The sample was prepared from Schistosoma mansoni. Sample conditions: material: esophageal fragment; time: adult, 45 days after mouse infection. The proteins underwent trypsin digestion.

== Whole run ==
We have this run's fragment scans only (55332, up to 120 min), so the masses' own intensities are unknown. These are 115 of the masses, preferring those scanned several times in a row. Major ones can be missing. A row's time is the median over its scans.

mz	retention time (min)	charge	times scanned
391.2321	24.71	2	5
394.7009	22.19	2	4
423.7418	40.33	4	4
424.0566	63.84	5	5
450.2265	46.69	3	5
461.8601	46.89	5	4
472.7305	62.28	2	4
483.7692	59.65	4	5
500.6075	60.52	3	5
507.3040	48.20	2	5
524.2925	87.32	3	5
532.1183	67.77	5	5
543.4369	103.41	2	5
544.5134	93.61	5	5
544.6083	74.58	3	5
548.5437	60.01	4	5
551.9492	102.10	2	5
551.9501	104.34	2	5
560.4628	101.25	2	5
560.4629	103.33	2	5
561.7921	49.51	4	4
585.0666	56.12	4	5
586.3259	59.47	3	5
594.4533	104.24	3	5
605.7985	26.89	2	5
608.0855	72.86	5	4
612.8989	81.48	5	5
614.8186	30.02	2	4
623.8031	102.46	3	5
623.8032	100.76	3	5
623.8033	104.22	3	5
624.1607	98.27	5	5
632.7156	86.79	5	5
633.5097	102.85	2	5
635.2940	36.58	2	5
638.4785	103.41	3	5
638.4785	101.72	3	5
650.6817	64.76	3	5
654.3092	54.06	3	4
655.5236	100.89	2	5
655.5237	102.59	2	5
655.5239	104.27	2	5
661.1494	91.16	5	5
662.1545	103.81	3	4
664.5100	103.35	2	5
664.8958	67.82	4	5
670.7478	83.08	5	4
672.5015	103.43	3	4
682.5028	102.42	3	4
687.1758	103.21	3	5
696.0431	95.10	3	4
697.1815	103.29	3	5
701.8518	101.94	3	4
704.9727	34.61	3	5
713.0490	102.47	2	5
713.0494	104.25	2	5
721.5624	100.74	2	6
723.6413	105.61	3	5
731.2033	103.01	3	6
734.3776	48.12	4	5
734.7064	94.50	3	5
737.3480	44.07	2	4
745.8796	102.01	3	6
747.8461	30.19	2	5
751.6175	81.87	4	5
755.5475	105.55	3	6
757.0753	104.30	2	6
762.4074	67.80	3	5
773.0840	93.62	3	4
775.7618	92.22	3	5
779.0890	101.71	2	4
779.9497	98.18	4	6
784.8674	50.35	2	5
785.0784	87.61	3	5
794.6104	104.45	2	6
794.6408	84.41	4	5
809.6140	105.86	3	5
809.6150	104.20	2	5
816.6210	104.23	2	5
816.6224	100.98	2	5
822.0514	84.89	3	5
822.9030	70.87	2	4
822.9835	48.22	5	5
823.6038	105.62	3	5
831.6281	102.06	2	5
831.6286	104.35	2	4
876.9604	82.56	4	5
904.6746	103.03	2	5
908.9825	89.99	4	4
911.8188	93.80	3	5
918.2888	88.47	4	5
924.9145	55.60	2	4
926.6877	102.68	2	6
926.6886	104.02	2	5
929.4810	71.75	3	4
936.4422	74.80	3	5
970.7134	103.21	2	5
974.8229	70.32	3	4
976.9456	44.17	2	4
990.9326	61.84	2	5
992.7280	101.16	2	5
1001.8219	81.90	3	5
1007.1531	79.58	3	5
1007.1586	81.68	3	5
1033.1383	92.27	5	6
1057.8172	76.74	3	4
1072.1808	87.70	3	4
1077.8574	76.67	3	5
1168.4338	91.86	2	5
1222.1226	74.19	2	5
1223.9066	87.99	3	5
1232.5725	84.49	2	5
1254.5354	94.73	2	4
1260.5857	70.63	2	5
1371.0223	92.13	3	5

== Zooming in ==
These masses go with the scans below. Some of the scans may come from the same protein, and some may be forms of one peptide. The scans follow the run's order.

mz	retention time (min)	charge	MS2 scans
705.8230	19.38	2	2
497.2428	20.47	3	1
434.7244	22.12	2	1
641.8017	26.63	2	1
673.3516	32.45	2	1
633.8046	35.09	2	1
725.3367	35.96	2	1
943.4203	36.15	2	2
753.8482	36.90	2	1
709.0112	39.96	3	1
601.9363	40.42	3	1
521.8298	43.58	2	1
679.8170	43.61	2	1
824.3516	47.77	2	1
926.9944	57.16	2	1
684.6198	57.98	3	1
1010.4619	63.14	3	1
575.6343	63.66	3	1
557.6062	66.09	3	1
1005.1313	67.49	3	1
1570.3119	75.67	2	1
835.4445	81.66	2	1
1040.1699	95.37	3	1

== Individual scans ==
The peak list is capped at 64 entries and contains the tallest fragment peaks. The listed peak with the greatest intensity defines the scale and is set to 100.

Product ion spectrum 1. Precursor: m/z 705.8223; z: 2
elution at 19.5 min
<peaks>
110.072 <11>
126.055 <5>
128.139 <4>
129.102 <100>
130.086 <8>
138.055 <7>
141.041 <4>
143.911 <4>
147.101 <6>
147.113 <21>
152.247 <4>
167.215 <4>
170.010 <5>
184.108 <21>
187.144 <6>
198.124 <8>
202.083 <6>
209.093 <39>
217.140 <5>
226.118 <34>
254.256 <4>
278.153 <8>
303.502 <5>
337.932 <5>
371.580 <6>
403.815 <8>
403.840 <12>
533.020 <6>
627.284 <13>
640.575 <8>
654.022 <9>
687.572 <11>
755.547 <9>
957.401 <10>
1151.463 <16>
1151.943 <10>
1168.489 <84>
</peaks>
Possible identities:
1. NKPNDNTGYEMK	good
Source protein: Amino acid transporter (A0A3Q0KCR1)
Matched peaks:
y1-18	129.102
y10	1168.489
b2-17	226.118
y1	147.113
y10-17	1151.463
y5	627.284
y8	957.401
y2	278.153
y1-17	130.086

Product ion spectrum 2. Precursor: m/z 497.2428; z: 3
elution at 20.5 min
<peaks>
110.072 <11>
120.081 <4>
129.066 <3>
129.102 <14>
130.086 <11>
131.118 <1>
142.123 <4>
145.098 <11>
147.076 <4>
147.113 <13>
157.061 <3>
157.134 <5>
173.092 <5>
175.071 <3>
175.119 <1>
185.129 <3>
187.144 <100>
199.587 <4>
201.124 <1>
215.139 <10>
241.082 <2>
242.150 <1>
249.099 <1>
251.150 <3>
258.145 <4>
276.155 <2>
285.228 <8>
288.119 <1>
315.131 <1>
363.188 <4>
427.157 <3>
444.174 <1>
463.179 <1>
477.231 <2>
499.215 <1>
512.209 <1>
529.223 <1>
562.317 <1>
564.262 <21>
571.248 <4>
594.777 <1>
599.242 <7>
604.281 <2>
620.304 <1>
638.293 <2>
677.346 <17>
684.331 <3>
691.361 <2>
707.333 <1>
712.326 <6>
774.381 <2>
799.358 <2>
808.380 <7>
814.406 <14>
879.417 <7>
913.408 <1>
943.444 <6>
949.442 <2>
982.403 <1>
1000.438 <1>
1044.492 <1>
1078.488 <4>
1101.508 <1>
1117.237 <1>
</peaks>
Possible identities:
1. TLSSGTEHISNSEK	firm
Source protein: Tumor protein d52, putative (G4M0I5)
Matched peaks:
a2	187.144
y5	564.262
y6	677.346
y1-18	129.102
y7	814.406
y1	147.113
imm. H	110.072
y1-17	130.086
b2	215.139
y8	943.444
y3-18^2	173.092
y2-18	258.145
y3	363.188
SS-28 internal	147.076
SS internal	175.071
SS-18 internal	157.061
HI internal	251.150
y4	477.231
y2	276.155
y12^2	638.293
y9	1044.492
y10	1101.508
GTE internal	288.119
LS internal	201.124
y11^2	594.777

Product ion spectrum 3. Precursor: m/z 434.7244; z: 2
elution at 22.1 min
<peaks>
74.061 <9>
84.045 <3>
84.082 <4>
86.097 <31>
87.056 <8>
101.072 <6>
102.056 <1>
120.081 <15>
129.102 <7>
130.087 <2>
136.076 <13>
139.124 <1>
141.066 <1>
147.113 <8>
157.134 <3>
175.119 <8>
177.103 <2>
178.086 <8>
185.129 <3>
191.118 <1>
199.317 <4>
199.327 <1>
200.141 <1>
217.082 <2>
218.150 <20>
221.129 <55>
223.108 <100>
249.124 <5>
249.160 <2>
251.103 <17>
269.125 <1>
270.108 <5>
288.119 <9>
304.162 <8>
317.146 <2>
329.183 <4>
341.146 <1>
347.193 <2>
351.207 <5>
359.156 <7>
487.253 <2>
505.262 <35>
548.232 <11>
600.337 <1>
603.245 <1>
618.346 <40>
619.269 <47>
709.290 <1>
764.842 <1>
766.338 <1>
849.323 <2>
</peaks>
Possible identities:
1. SYIASEAK	firm
Source protein: Sh3 domain grb2-like protein B1 (Endophilin B1) (G4V6X1)
Matched peaks:
a2	223.108
y6	618.346
y5	505.262
imm. L/I	86.097
y2	218.150
b2	251.103
imm. Y	136.076
ASE internal	288.119
y1	147.113
y1-18	129.102
ASEA internal	359.156
ASE-18 internal	270.108
y3-18	329.183
imm. K-17	84.082
imm. E-18	84.045
IA-28 internal	157.134
IA internal	185.129
SE internal	217.082
y1-17	130.087
y3	347.193
y5-18	487.253
imm. E	102.056
y6-18	600.337
y2-18	200.141

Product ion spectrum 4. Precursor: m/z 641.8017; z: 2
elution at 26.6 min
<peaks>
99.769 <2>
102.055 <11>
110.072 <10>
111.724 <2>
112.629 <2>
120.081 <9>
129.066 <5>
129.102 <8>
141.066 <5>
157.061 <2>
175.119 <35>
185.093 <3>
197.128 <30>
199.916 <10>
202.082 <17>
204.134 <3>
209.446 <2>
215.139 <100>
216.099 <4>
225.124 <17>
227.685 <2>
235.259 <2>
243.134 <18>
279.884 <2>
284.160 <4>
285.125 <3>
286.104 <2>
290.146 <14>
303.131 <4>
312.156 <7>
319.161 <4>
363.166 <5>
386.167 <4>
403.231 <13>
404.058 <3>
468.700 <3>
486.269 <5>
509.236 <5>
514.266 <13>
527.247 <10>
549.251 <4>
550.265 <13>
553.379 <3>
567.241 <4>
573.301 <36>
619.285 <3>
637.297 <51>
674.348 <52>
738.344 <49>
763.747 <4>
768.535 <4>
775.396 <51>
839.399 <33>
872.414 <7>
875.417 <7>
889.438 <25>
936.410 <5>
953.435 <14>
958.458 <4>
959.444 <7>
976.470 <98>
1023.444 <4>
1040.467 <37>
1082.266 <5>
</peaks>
Possible identities:
1. ELSNTTSM[Oxidation]IDR	firm
Source protein: Amino acid transporter (A0A3Q0KCR1)
Matched peaks:
a2	215.139
y9-64	976.470
y6-64	674.348
y7-64	775.396
y5	637.297
y6	738.344
y9	1040.467
y5-64	573.301
y1	175.119
y7	839.399
y8-64	889.438
b2	243.134
b2-18	225.124
SN internal	202.082
y8	953.435
y2	290.146
y3	403.231
y4	550.265
a1	102.055
b5-18	527.247
b3-18	312.156
y4-64	486.269
y8-17	936.410
SNT internal	303.131
y9-17	1023.444
NT internal	216.099
y5-18	619.285

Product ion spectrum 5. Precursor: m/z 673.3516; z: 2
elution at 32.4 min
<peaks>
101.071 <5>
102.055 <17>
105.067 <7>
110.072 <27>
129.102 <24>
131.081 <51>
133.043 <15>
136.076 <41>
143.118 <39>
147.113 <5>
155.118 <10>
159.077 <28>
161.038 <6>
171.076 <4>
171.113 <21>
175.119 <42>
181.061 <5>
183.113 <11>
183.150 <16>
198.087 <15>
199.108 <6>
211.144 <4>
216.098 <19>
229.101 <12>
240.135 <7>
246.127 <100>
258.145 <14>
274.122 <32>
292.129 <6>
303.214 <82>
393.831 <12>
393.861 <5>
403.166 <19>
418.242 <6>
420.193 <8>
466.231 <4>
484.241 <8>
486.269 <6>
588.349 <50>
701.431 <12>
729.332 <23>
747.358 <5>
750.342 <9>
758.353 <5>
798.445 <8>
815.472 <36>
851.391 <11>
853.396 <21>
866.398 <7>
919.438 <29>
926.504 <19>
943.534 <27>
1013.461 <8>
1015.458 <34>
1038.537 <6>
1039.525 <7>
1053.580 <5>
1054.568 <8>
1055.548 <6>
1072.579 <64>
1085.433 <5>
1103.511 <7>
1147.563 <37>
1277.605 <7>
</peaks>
Possible identities:
1. C[Carbamidomethyl]LEQNLGIDKR	firm
Source protein: Amino acid transporter (A0A3Q0KCR1)
Matched peaks:
a2	246.127
y2	303.214
y9	1072.579
y5	588.349
y1	175.119
LG-28 internal	143.118
y7	815.472
b2	274.122
y8	943.534
LG internal	171.113
y8-17	926.504
b3	403.166
imm. E	102.055
a1	133.043
y6	701.431
y9-18	1054.568
y7-17	798.445
y3	418.242
y9-17	1055.548
b6	758.353
imm. Q	101.071

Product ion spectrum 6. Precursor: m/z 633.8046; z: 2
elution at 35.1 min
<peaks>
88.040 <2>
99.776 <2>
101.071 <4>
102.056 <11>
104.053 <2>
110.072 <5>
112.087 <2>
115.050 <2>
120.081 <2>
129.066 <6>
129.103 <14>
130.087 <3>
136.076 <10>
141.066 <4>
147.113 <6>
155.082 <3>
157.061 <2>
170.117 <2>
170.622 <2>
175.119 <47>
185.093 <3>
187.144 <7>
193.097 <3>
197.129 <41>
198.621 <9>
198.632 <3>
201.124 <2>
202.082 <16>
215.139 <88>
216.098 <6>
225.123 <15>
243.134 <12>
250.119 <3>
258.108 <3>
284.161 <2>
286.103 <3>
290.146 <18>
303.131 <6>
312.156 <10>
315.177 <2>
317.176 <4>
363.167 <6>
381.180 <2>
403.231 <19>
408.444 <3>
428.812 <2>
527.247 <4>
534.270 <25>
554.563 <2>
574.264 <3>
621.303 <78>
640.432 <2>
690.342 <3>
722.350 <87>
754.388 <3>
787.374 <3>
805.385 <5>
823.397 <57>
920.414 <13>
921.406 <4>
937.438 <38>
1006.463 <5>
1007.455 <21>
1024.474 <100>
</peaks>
Compared with scan 4, the neutral mass is about 15.99 Da lighter. Recurring here: that scan's b2, y1, y2 and y3. Moved by the same mass: that scan's y4 to 534.270, y5 to 621.303, y6 to 722.350, y7 to 823.397, y8 to 937.438.
Possible identities:
1. ELSNTTSMIDR	firm
Source protein: Amino acid transporter (A0A3Q0KCR1)
Matched peaks:
y9	1024.474
a2	215.139
y6	722.350
y5	621.303
y7	823.397
y1	175.119
y8	937.438
y4	534.270
y9-17	1007.455
y3	403.231
y2	290.146
SN internal	202.082
b2-18	225.123
y8-17	920.414
b2	243.134
a1	102.056
b3-18	312.156
NT internal	216.098
SNT internal	303.131
y7-18	805.385
y9-18	1006.463
b5-18	527.247
imm. D	88.040
LS internal	201.124
imm. M	104.053
imm. R-17	112.087

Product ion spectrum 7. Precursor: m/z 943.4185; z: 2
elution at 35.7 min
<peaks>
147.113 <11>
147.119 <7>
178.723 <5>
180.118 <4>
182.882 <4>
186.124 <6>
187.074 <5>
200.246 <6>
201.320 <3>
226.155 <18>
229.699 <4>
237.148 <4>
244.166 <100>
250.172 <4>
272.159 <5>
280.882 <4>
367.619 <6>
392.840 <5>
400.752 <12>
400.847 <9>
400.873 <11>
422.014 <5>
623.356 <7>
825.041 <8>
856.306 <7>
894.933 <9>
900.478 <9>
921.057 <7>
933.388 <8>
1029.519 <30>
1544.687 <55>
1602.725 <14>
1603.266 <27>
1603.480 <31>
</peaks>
Possible identities: not identified

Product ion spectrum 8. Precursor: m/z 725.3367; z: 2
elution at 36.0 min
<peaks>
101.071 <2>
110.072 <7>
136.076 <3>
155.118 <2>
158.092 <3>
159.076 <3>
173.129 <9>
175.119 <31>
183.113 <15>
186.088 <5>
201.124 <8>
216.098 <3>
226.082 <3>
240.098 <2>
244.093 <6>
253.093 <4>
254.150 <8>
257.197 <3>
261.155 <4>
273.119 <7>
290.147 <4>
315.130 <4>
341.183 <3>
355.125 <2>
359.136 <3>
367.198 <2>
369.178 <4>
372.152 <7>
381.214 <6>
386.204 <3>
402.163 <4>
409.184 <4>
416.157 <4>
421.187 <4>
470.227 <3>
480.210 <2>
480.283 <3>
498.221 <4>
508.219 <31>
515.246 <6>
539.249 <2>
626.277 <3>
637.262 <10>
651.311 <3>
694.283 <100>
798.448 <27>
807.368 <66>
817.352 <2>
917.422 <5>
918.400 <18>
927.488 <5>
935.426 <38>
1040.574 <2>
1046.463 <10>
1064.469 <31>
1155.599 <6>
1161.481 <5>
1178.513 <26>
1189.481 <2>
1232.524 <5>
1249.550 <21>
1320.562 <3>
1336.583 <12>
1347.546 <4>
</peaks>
Possible identities:
1. LSANEQLGESMDR	firm
Source protein: Sh3 domain grb2-like protein B1 (Endophilin B1) (G4V6X1)
Matched peaks:
y6	694.283
y7	807.368
y8	935.426
y4	508.219
y1	175.119
y9	1064.469
y10	1178.513
y11	1249.550
y8-17	918.400
b2-18	183.113
y12	1336.583
y9-18	1046.463
y5	637.262
a2	173.129
b2	201.124
b3-18	254.150
y2-17	273.119
NEQ internal	372.152
b5	515.246
NE internal	244.093
AN internal	186.088
y10-17	1161.481
y8-18	917.422
y11-17	1232.524
SANE internal	402.163
y3	421.187
b5-17	498.221
b4-17	369.178
ANE internal	315.130
y2	290.147
y1-17	158.092
SA internal	159.076
NE-28 internal	216.098
b6-17	626.277
NE-18 internal	226.082
b4	386.204
imm. Q	101.071

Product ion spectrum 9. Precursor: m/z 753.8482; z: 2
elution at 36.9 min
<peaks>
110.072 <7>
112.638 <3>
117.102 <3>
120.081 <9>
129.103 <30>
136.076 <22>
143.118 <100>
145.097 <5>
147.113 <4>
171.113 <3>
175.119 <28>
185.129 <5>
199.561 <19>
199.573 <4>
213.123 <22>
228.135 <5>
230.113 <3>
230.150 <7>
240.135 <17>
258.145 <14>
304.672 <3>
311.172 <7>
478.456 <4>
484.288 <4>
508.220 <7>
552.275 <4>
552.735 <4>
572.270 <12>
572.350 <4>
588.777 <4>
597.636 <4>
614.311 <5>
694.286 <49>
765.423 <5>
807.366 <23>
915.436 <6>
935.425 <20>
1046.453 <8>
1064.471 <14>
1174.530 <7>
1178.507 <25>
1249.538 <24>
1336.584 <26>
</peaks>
Relative to scan 8, this peptide measures about 57.02 Da heavier. The peaks in common include that scan's y4, y6, y7, y8, y9, y10, y11 and y12. Moved by the same mass: that scan's b2 to 258.145, b5 to 572.270.
Possible identities:
1. [Carbamidomethyl]-LSANEQLGESMDR	good
Source protein: Sh3 domain grb2-like protein B1 (Endophilin B1) (G4V6X1)
Matched peaks:
a1	143.118
y6	694.286
y1	175.119
y12	1336.584
y10	1178.507
y11	1249.538
y7	807.366
y8	935.425
b2-18	240.135
y9	1064.471
b2	258.145
b5	572.270
y9-18	1046.453
a2	230.150
b3-18	311.172
y4	508.220
b1	171.113

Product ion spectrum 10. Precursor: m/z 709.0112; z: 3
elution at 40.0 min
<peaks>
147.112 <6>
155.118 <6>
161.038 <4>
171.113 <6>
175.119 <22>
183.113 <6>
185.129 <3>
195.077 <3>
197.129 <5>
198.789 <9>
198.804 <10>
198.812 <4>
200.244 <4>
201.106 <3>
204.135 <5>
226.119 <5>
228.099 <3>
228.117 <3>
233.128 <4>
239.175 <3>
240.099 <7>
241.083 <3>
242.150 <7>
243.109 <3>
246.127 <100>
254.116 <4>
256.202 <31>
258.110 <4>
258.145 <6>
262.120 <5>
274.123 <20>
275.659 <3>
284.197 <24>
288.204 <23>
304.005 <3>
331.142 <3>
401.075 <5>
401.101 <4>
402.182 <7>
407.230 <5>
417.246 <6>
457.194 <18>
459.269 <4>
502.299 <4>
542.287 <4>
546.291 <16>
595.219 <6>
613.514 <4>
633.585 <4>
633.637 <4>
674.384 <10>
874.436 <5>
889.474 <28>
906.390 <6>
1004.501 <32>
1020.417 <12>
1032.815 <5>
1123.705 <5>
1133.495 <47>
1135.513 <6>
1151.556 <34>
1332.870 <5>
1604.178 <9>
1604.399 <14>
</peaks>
Possible identities:
1. C[Carbamidomethyl]LQESIDKFDSQKEELR	firm
Source protein: Sh3 domain grb2-like protein B1 (Endophilin B1) (G4V6X1)
Matched peaks:
a2	246.127
y8	1004.501
y7	889.474
y2	288.204
y1	175.119
b2	274.123
y4	546.291
y5	674.384
b3	402.182
LQ internal	242.150
QE-18 internal	240.099
KE internal	258.145
y3	417.246
QE internal	258.110

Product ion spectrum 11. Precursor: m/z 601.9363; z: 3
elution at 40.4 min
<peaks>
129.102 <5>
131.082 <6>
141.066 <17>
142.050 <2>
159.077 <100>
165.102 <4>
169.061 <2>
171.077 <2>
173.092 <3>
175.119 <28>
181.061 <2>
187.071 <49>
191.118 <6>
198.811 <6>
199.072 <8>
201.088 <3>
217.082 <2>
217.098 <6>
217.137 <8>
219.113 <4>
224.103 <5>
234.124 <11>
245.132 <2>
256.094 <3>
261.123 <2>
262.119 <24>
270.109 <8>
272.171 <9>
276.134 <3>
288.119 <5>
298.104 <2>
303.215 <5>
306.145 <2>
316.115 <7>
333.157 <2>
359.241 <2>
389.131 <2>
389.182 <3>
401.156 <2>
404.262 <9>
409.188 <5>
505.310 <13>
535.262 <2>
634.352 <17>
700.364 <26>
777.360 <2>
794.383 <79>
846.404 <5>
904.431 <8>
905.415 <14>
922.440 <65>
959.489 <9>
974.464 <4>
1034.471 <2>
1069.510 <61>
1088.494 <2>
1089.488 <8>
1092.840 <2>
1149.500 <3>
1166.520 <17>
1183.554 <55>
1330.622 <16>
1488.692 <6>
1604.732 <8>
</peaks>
Possible identities:
1. DAESAFNFQC[Carbamidomethyl]ETTKR	firm
Source protein: Sh3 domain grb2-like protein B1 (Endophilin B1) (G4V6X1)
Matched peaks:
a2	159.077
y6	794.383
y7	922.440
y8	1069.510
y9	1183.554
b2	187.071
y1	175.119
FN internal	262.119
y5	634.352
y9-17	1166.520
y10	1330.622
y7-17	905.415
y4	505.310
FN-28 internal	234.124
y3	404.262
y7-18	904.431
ES-18 internal	199.072
b3	316.115
AF-28 internal	191.118
y12	1488.692
y2	303.215
FNF internal	409.188
a3	288.119
AF internal	219.113
y6-17^2	389.182
AE-28 internal	173.092
FQ internal	276.134
AE internal	201.088
SAF internal	306.145
ES internal	217.082
y6-17	777.360
b3-18	298.104
AFN internal	333.157
b2-18	169.061
y8^2	535.262

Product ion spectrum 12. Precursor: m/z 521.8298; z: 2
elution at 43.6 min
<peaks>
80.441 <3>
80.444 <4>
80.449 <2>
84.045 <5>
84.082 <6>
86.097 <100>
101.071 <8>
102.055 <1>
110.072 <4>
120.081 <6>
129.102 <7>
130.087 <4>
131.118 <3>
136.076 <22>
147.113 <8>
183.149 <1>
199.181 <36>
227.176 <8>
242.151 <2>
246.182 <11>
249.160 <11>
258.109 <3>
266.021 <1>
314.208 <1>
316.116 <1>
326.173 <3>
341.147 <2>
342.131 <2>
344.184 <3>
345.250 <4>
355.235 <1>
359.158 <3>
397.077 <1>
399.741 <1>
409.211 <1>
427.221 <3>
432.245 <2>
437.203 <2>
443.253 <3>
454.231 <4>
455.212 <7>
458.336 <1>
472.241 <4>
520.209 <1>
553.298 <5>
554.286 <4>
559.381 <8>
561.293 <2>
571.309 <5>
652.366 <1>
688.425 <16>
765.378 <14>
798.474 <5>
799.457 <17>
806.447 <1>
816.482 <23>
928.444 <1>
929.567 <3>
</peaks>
Possible identities:
1. LLQETLVVK	firm
Source protein: Putative tumor protein d52 (A0A3Q0KH19)
Matched peaks:
imm. L/I	86.097
a2	199.181
y7	816.482
y7-17	799.457
y6	688.425
y2	246.182
y1	147.113
imm. Q	101.071
y5	559.381
b2	227.176
y1-18	129.102
imm. K-17	84.082
imm. E-18	84.045
y7-18	798.474
LQET internal	472.241
y3	345.250
y1-17	130.087
y8	929.567
ETL internal	344.184
ETLV internal	443.253
QET internal	359.158
ETL-18 internal	326.173
QE internal	258.109
LQ internal	242.151
QET-18 internal	341.147
TLV internal	314.208
b3	355.235
y7-18^2	399.741
y4	458.336
imm. E	102.055

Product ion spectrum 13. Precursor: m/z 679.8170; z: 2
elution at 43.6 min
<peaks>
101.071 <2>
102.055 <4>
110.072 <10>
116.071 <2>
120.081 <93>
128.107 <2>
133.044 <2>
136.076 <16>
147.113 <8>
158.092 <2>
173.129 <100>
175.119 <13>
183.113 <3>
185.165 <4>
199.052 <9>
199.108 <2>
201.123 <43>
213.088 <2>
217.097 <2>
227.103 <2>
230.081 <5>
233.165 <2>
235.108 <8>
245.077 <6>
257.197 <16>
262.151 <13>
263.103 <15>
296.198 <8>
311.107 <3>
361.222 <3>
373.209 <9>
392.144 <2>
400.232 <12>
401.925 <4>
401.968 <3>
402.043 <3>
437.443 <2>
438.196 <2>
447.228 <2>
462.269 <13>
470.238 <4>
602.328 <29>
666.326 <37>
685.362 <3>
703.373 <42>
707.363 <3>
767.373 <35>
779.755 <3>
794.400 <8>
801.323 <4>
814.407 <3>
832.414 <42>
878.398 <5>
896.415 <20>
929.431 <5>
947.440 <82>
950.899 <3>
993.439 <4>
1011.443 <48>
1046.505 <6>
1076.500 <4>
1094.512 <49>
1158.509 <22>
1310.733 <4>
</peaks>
Possible identities:
1. SLFDETGM[Oxidation]TVSR	firm
Source protein: 16 kDa calcium-binding protein (A0A5K4FCQ4)
Matched peaks:
a2	173.129
imm. F	120.081
y9-64	947.440
y10-64	1094.512
y9	1011.443
b2	201.123
y8-64	832.414
y7-64	703.373
y6	666.326
y7	767.373
y6-64	602.328
y10	1158.509
y8	896.415
FD internal	263.103
y1	175.119
y2	262.151
y4	462.269
FD-28 internal	235.108
DE internal	245.077
y8-18	878.398
y9-18	993.439
imm. E	102.055
y3	361.222
b2-18	183.113
y1-17	158.092
FDE internal	392.144

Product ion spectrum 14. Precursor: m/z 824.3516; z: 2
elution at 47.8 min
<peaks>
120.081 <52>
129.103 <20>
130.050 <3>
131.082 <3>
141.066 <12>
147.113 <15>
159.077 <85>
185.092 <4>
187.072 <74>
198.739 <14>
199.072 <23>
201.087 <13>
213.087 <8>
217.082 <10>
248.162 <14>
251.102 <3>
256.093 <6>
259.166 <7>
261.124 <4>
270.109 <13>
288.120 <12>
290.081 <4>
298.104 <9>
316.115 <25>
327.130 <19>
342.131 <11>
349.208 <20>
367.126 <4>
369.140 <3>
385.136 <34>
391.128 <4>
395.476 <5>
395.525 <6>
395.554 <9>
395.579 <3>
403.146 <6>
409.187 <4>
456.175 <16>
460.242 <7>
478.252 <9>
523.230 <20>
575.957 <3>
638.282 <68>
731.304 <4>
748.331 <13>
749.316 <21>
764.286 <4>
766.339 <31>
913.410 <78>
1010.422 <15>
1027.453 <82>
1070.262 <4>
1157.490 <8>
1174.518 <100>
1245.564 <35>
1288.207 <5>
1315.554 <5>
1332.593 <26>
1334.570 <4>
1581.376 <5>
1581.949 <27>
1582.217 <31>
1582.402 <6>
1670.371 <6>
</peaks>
Against scan 11, the neutral mass is about 156.10 Da lighter. Recurring here: that scan's b2 and b3. Shifted by that mass: scan 11's y2 to 147.113 (y1 here), y3 to 248.162 (y2 here), y4 to 349.208 (y3 here), y5 to 478.252 (y4 here), y6 to 638.282 (y5 here).
Possible identities:
1. DAESAFNFQC[Carbamidomethyl]ETTK	firm
Source protein: Sh3 domain grb2-like protein B1 (Endophilin B1) (G4V6X1)
Matched peaks:
y9	1174.518
a2	159.077
y8	1027.453
y7	913.410
b2	187.072
y5	638.282
imm. F	120.081
y10	1245.564
b4-18	385.136
y6	766.339
y11	1332.593
b3	316.115
ES-18 internal	199.072
y6-17	749.316
y3	349.208
y1-18	129.103
b5-18	456.175
y1	147.113
b9	1010.422
y2	248.162
y6-18	748.331
AE internal	201.087
a3	288.120
ES internal	217.082
b3-18	298.104
y4	478.252
y9-17	1157.490
y4-18	460.242
b4	403.146
y11-17	1315.554
C[Carbamidomethyl]E internal	290.081
C[Carbamidomethyl]ET internal	391.128
FNF internal	409.187

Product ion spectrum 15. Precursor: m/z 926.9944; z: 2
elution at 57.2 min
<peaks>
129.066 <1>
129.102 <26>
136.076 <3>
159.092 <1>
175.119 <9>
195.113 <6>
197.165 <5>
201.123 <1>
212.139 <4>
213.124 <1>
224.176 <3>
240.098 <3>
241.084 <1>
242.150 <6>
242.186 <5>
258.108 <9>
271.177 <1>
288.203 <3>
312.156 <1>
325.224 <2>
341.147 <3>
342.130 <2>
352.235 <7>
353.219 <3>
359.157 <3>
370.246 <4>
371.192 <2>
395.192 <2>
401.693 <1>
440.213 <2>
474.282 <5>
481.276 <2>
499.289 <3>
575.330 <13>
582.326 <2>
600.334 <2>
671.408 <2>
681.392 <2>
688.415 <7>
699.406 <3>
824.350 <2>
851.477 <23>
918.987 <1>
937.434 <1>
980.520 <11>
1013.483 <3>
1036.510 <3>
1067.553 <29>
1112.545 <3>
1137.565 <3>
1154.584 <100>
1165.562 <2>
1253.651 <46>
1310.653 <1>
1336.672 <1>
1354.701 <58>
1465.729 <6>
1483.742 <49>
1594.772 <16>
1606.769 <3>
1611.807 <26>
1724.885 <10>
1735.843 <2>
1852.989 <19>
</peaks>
Possible identities:
1. KLQETVSSEYITWLR	firm
Source protein: Sh3 domain grb2-like protein B1 (Endophilin B1) (G4V6X1)
Matched peaks:
y9	1154.584
y11	1354.701
y12	1483.742
y10	1253.651
y8	1067.553
y13	1611.807
y6	851.477
prec	1852.989
y13-17	1594.772
y4	575.330
y7	980.520
y14	1724.885
QE internal	258.108
y1	175.119
b3-18	352.235
y5	688.415
LQ internal	242.150
y12-18	1465.729
y3	474.282
b2	242.186
b3	370.246
b2-18	224.176
QE-18 internal	240.098
QET-18 internal	341.147
y2	288.203
imm. Y	136.076
b6	699.406
QET internal	359.157
b4	499.289
b3-17	353.219
y9-17	1137.565
b5	600.334
b5-18	582.326
LQE internal	371.192
b4-18	481.276
a6	671.408
b6-18	681.392
TV internal	201.123
y2-17	271.177
imm. W	159.092

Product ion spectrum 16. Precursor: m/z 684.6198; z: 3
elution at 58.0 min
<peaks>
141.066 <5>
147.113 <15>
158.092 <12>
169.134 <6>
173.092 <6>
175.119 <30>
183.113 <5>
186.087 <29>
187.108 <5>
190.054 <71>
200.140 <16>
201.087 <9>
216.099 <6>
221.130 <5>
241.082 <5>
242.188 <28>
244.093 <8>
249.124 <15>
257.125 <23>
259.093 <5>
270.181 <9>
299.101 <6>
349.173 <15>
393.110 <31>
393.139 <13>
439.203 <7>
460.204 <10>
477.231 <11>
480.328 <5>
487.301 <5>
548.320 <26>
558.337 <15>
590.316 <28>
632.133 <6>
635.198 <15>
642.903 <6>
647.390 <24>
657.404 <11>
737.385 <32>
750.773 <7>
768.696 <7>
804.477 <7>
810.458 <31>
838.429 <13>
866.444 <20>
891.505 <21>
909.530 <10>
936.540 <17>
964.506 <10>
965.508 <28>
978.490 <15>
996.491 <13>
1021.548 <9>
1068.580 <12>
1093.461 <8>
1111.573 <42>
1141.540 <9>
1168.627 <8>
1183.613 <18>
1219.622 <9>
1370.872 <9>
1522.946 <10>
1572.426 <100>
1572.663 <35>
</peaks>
Possible identities:
1. [Acetyl]-M[Oxidation]DSNEEEYGTTFLQSDK	firm
Source protein: Amino acid transporter (A0A3Q0KCR1)
Matched peaks:
b1	190.054
y6	737.385
y5	590.316
y1	147.113
y3	349.173
b5	635.198
y9-18	978.490
y7	838.429
y9	996.491
y4	477.231
y4-17	460.204
b2-64	241.082

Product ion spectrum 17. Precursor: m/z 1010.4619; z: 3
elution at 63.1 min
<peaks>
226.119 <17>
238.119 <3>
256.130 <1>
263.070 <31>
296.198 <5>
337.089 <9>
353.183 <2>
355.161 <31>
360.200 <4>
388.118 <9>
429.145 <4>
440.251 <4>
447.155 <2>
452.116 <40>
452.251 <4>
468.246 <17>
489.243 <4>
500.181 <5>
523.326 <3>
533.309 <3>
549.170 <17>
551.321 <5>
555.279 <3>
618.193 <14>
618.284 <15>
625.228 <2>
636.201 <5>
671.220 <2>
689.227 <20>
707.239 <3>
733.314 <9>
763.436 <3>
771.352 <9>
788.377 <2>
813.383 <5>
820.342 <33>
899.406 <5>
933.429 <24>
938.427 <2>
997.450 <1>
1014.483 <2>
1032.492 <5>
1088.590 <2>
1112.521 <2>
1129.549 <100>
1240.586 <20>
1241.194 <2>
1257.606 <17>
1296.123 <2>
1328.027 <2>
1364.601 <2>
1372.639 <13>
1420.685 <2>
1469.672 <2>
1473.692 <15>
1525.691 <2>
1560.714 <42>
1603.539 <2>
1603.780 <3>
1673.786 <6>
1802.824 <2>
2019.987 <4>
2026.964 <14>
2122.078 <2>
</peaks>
Possible identities:
1. [Acetyl]-M[Oxidation]M[Oxidation]DPSAPVVPQEISTDQPVLSDEENAR	firm
Source protein: Putative tumor protein d52 (A0A3Q0KH19)
Matched peaks:
y10	1129.549
y14	1560.714
b3	452.116
y7	820.342
M[Oxidation]D internal	263.070
PQE internal	355.161
y8	933.429
y11-17	1240.586
b6-18	689.227
y11	1257.606
PQEI internal	468.246
b4	549.170
PQ internal	226.119
y13	1473.692
y5	618.284
b5-18	618.193
y12	1372.639
b2	337.089
y6	733.314
b3-64	388.118
y15	1673.786
PVV internal	296.198
PSAPVV internal	551.321
b5	636.201
y9	1032.492
y4	489.243
y3	360.200
PSAPV internal	452.251
PSA-18 internal	238.119
PQEIS internal	555.279
b6	707.239
y16	1802.824
y26^2	1420.685
b13	1469.672
b9-64	938.427
y18^2	1014.483
y10-17	1112.521
PSAP internal	353.183
M[Oxidation]DPS internal	447.155
PSA internal	256.130

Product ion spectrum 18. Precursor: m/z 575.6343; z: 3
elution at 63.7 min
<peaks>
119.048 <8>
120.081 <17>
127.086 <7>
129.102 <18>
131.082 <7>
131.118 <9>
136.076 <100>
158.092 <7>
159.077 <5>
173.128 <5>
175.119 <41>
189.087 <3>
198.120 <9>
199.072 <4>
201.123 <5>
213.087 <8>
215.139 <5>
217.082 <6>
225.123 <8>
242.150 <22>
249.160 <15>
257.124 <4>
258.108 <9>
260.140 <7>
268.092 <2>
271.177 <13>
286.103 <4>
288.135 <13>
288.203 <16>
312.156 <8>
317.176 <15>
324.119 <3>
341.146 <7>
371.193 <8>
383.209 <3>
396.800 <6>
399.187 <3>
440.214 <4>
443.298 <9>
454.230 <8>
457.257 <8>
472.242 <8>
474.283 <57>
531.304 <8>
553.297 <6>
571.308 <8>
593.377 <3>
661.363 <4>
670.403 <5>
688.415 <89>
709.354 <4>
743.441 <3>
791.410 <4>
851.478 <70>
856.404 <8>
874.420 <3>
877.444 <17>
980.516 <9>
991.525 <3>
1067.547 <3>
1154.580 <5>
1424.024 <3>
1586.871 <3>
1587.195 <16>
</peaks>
Against scan 15, this peptide measures about 128.09 Da lighter. Shared peaks include scan 15's y1, y2, y3, y5, y6, y7, y8 and y9. Moved by the same mass: scan 15's b3 to 242.150 (b2 here), b4 to 371.193 (b3 here), b5 to 472.242 (b4 here), b6 to 571.308 (b5 here).
Possible identities:
1. LQETVSSEYITWLR	firm
Source protein: Sh3 domain grb2-like protein B1 (Endophilin B1) (G4V6X1)
Matched peaks:
imm. Y	136.076
y5	688.415
y6	851.478
y3	474.283
y1	175.119
b2	242.150
y2	288.203
y2-17	271.177
TW internal	288.135
QE internal	258.108
y7	980.516
b4	472.242
b5	571.308
b4-18	454.230
b3	371.193
b2-17	225.123
y3-17	457.257
b8-18	856.404
TW-28 internal	260.140
y1-17	158.092
b5-18	553.297
SE internal	217.082
TV internal	201.123
y5-18	670.403
TV-28 internal	173.128
IT internal	215.139
y9	1154.580
SE-18 internal	199.072
y8	1067.547
b8	874.420
SE-28 internal	189.087

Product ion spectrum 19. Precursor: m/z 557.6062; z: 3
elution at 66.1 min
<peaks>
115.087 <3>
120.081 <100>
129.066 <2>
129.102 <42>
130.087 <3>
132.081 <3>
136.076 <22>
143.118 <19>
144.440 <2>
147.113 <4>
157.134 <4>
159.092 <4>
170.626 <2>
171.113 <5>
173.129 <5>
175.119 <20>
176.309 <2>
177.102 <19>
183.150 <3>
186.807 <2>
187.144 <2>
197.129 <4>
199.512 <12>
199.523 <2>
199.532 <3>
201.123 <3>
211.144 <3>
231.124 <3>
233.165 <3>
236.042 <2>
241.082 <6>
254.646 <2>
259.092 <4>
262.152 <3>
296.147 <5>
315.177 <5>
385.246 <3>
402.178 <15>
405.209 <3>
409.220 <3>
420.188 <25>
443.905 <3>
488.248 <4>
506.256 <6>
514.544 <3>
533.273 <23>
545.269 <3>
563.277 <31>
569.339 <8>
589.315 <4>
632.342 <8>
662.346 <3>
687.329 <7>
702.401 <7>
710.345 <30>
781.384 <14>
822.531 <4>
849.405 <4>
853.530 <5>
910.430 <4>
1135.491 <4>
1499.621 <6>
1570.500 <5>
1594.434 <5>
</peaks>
Possible identities:
1. [Carbamidomethyl]-FSQIVEEAFGTTER	fair
Source protein: Sh3 domain grb2-like protein B1 (Endophilin B1) (G4V6X1), if the peptide is right
Matched peaks:
imm. F	120.081
y5	563.277
y6	710.345
b3	420.188
b4	533.273
y1	175.119
a1	177.102
b3-18	402.178
y7	781.384
b5	632.342
EE-18 internal	241.082
y4	506.256
EE internal	259.092
y8	910.430
y4-18	488.248
y3	405.209
y5-18	545.269

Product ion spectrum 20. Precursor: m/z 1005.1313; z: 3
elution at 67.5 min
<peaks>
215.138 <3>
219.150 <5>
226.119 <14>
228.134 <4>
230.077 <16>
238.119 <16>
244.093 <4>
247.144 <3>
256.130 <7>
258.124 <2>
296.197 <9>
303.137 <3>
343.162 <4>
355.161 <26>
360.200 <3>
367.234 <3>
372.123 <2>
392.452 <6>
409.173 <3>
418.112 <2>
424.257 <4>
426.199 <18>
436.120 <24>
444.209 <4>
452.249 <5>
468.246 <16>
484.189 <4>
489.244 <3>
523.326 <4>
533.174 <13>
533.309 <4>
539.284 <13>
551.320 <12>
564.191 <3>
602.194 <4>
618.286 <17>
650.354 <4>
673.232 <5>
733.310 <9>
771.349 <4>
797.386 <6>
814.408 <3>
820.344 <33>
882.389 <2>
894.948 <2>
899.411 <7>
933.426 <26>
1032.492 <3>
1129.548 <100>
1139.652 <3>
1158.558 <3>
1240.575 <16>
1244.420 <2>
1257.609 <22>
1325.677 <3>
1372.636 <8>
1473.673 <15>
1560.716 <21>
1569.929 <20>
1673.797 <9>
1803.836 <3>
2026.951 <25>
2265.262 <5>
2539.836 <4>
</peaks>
Compared with scan 17, the neutral mass is about 15.99 Da lighter. The peaks in common include that scan's y8, y9, y10, y11, y12, y13, y14 and y15. Moved by the same mass: that scan's b3 to 436.120, b4 to 533.174.
Possible identities:
1. [Acetyl]-MM[Oxidation]DPSAPVVPQEISTDQPVLSDEENAR	tentative
2. [Acetyl]-M[Oxidation]MDPSAPVVPQEISTDQPVLSDEENAR	tentative
These differ only in where the modification sits.
Source protein: Putative tumor protein d52 (A0A3Q0KH19)
Matched peaks for the first candidate:
y10	1129.548
y7	820.344
y8	933.426
PQE internal	355.161
b3	436.120
y11	1257.609
y14	1560.716
y5	618.286
PSA-18 internal	238.119
y11-17	1240.575
PQEI internal	468.246
y13	1473.673
PQ internal	226.119
b4	533.174
PSAPVV internal	551.320
y6	733.310
y15	1673.797
PVV internal	296.197
y12	1372.636
PSA internal	256.130
b6-18	673.232
PSAPV internal	452.249
VVPQ internal	424.257
PVVPQE internal	650.354
b5-18	602.194
DQ internal	244.093
y3	360.200
y4	489.244
APVV internal	367.234
y9	1032.492
b3-64	372.123
b3-18	418.112
Probably co-isolated: DNLTLWASDQTAEGDGNDS/2 at m/z 1004.92, with b2 230.077, b3 343.162, b4 444.209, y6 564.191, b7 814.408

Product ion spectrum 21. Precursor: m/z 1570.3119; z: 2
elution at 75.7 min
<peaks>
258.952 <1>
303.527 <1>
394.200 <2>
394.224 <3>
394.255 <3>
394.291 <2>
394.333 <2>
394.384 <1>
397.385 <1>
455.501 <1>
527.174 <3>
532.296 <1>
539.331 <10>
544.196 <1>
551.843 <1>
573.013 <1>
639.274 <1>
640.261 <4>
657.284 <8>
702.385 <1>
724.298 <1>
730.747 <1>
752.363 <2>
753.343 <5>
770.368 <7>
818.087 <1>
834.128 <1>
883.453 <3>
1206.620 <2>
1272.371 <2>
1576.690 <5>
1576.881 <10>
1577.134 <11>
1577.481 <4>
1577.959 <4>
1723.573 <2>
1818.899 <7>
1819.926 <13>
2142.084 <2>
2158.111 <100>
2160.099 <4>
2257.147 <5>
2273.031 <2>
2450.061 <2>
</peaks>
Possible identities: no peptide assigned

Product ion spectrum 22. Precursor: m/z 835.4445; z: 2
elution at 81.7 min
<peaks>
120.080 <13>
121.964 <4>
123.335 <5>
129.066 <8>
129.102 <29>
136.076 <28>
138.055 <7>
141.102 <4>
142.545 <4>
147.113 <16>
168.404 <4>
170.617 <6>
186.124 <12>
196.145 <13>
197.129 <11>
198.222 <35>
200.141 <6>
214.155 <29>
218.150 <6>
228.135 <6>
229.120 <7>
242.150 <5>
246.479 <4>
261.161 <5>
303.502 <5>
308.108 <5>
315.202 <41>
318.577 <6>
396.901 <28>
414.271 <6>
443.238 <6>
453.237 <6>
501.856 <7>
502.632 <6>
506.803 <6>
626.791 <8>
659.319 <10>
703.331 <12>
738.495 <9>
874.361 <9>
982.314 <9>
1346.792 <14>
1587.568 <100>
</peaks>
Possible identities:
1. QILDYFSLFEVPAK	good
Source protein: NADH dehydrogenase [ubiquinone] 1 alpha subcomplex assembly factor 4 (A0AA82MWB6)
Matched peaks:
y3	315.202
a2	214.155
y1-18	129.102
imm. Y	136.076
y1	147.113
imm. F	120.080
y2	218.150
y4	414.271
b4-17	453.237
y2-18	200.141
b2	242.150

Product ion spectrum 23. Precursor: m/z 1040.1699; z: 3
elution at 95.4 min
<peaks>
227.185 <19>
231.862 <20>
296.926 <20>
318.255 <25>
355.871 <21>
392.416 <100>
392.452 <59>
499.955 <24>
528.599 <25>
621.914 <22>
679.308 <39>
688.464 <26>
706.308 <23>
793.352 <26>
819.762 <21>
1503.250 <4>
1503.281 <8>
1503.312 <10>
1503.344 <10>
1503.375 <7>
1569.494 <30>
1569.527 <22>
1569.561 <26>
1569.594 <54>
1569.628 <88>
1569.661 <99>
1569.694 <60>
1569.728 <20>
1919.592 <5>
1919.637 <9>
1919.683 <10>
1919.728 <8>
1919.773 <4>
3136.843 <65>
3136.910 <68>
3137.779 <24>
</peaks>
Possible identities: unidentified

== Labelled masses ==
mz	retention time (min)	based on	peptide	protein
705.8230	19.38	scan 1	NKPNDNTGYEMK	Amino acid transporter (A0A3Q0KCR1)
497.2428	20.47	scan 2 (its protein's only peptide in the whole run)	TLSSGTEHISNSEK	Tumor protein d52, putative (G4M0I5) (rests on one peptide)
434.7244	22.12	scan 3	SYIASEAK	Sh3 domain grb2-like protein B1 (Endophilin B1) (G4V6X1)
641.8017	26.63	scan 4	ELSNTTSM[Oxidation]IDR	Amino acid transporter (A0A3Q0KCR1)
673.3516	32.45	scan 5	C[Carbamidomethyl]LEQNLGIDKR	Amino acid transporter (A0A3Q0KCR1)
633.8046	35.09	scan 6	ELSNTTSMIDR	Amino acid transporter (A0A3Q0KCR1)
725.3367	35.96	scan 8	LSANEQLGESMDR	Sh3 domain grb2-like protein B1 (Endophilin B1) (G4V6X1)
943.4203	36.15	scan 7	unknown	-
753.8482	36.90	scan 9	[Carbamidomethyl]-LSANEQLGESMDR	Sh3 domain grb2-like protein B1 (Endophilin B1) (G4V6X1)
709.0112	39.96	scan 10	C[Carbamidomethyl]LQESIDKFDSQKEELR	Sh3 domain grb2-like protein B1 (Endophilin B1) (G4V6X1)
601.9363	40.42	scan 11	DAESAFNFQC[Carbamidomethyl]ETTKR	Sh3 domain grb2-like protein B1 (Endophilin B1) (G4V6X1)
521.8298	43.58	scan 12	LLQETLVVK	Putative tumor protein d52 (A0A3Q0KH19)
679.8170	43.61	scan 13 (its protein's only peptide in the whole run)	SLFDETGM[Oxidation]TVSR	16 kDa calcium-binding protein (A0A5K4FCQ4) (rests on one peptide)
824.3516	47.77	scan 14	DAESAFNFQC[Carbamidomethyl]ETTK	Sh3 domain grb2-like protein B1 (Endophilin B1) (G4V6X1)
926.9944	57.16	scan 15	KLQETVSSEYITWLR	Sh3 domain grb2-like protein B1 (Endophilin B1) (G4V6X1)
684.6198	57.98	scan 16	[Acetyl]-M[Oxidation]DSNEEEYGTTFLQSDK	Amino acid transporter (A0A3Q0KCR1)
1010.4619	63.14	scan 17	[Acetyl]-M[Oxidation]M[Oxidation]DPSAPVVPQEISTDQPVLSDEENAR	Putative tumor protein d52 (A0A3Q0KH19)
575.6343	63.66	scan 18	LQETVSSEYITWLR	Sh3 domain grb2-like protein B1 (Endophilin B1) (G4V6X1)
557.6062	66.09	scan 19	[Carbamidomethyl]-FSQIVEEAFGTTER (uncertain)	Sh3 domain grb2-like protein B1 (Endophilin B1) (G4V6X1), if the peptide is right
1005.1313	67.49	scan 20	[Acetyl]-MM[Oxidation]DPSAPVVPQEISTDQPVLSDEENAR (site uncertain)	Putative tumor protein d52 (A0A3Q0KH19)
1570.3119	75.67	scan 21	unknown	-
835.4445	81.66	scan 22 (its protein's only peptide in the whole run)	QILDYFSLFEVPAK	NADH dehydrogenase [ubiquinone] 1 alpha subcomplex assembly factor 4 (A0AA82MWB6) (rests on one peptide)
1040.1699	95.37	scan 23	unknown	-

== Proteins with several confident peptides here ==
- Scans 1, 4, 5, 6 and 16: 4 peptides of Amino acid transporter (A0A3Q0KCR1). These scans cover residues 1-29, 383-393 and 531-541 of its 590 residues.
- Scans 3, 8, 9, 10, 11, 14, 15 and 18: 7 peptides of Sh3 domain grb2-like protein B1 (Endophilin B1) (G4V6X1). These scans cover residues 85-97, 131-153 and 193-224 of its 248 residues. Scan 19 may belong here too.
- Scans 12, 17 and 20: 2 peptides of Putative tumor protein d52 (A0A3Q0KH19). These scans cover residues 1-27 and 41-49 of its 187 residues.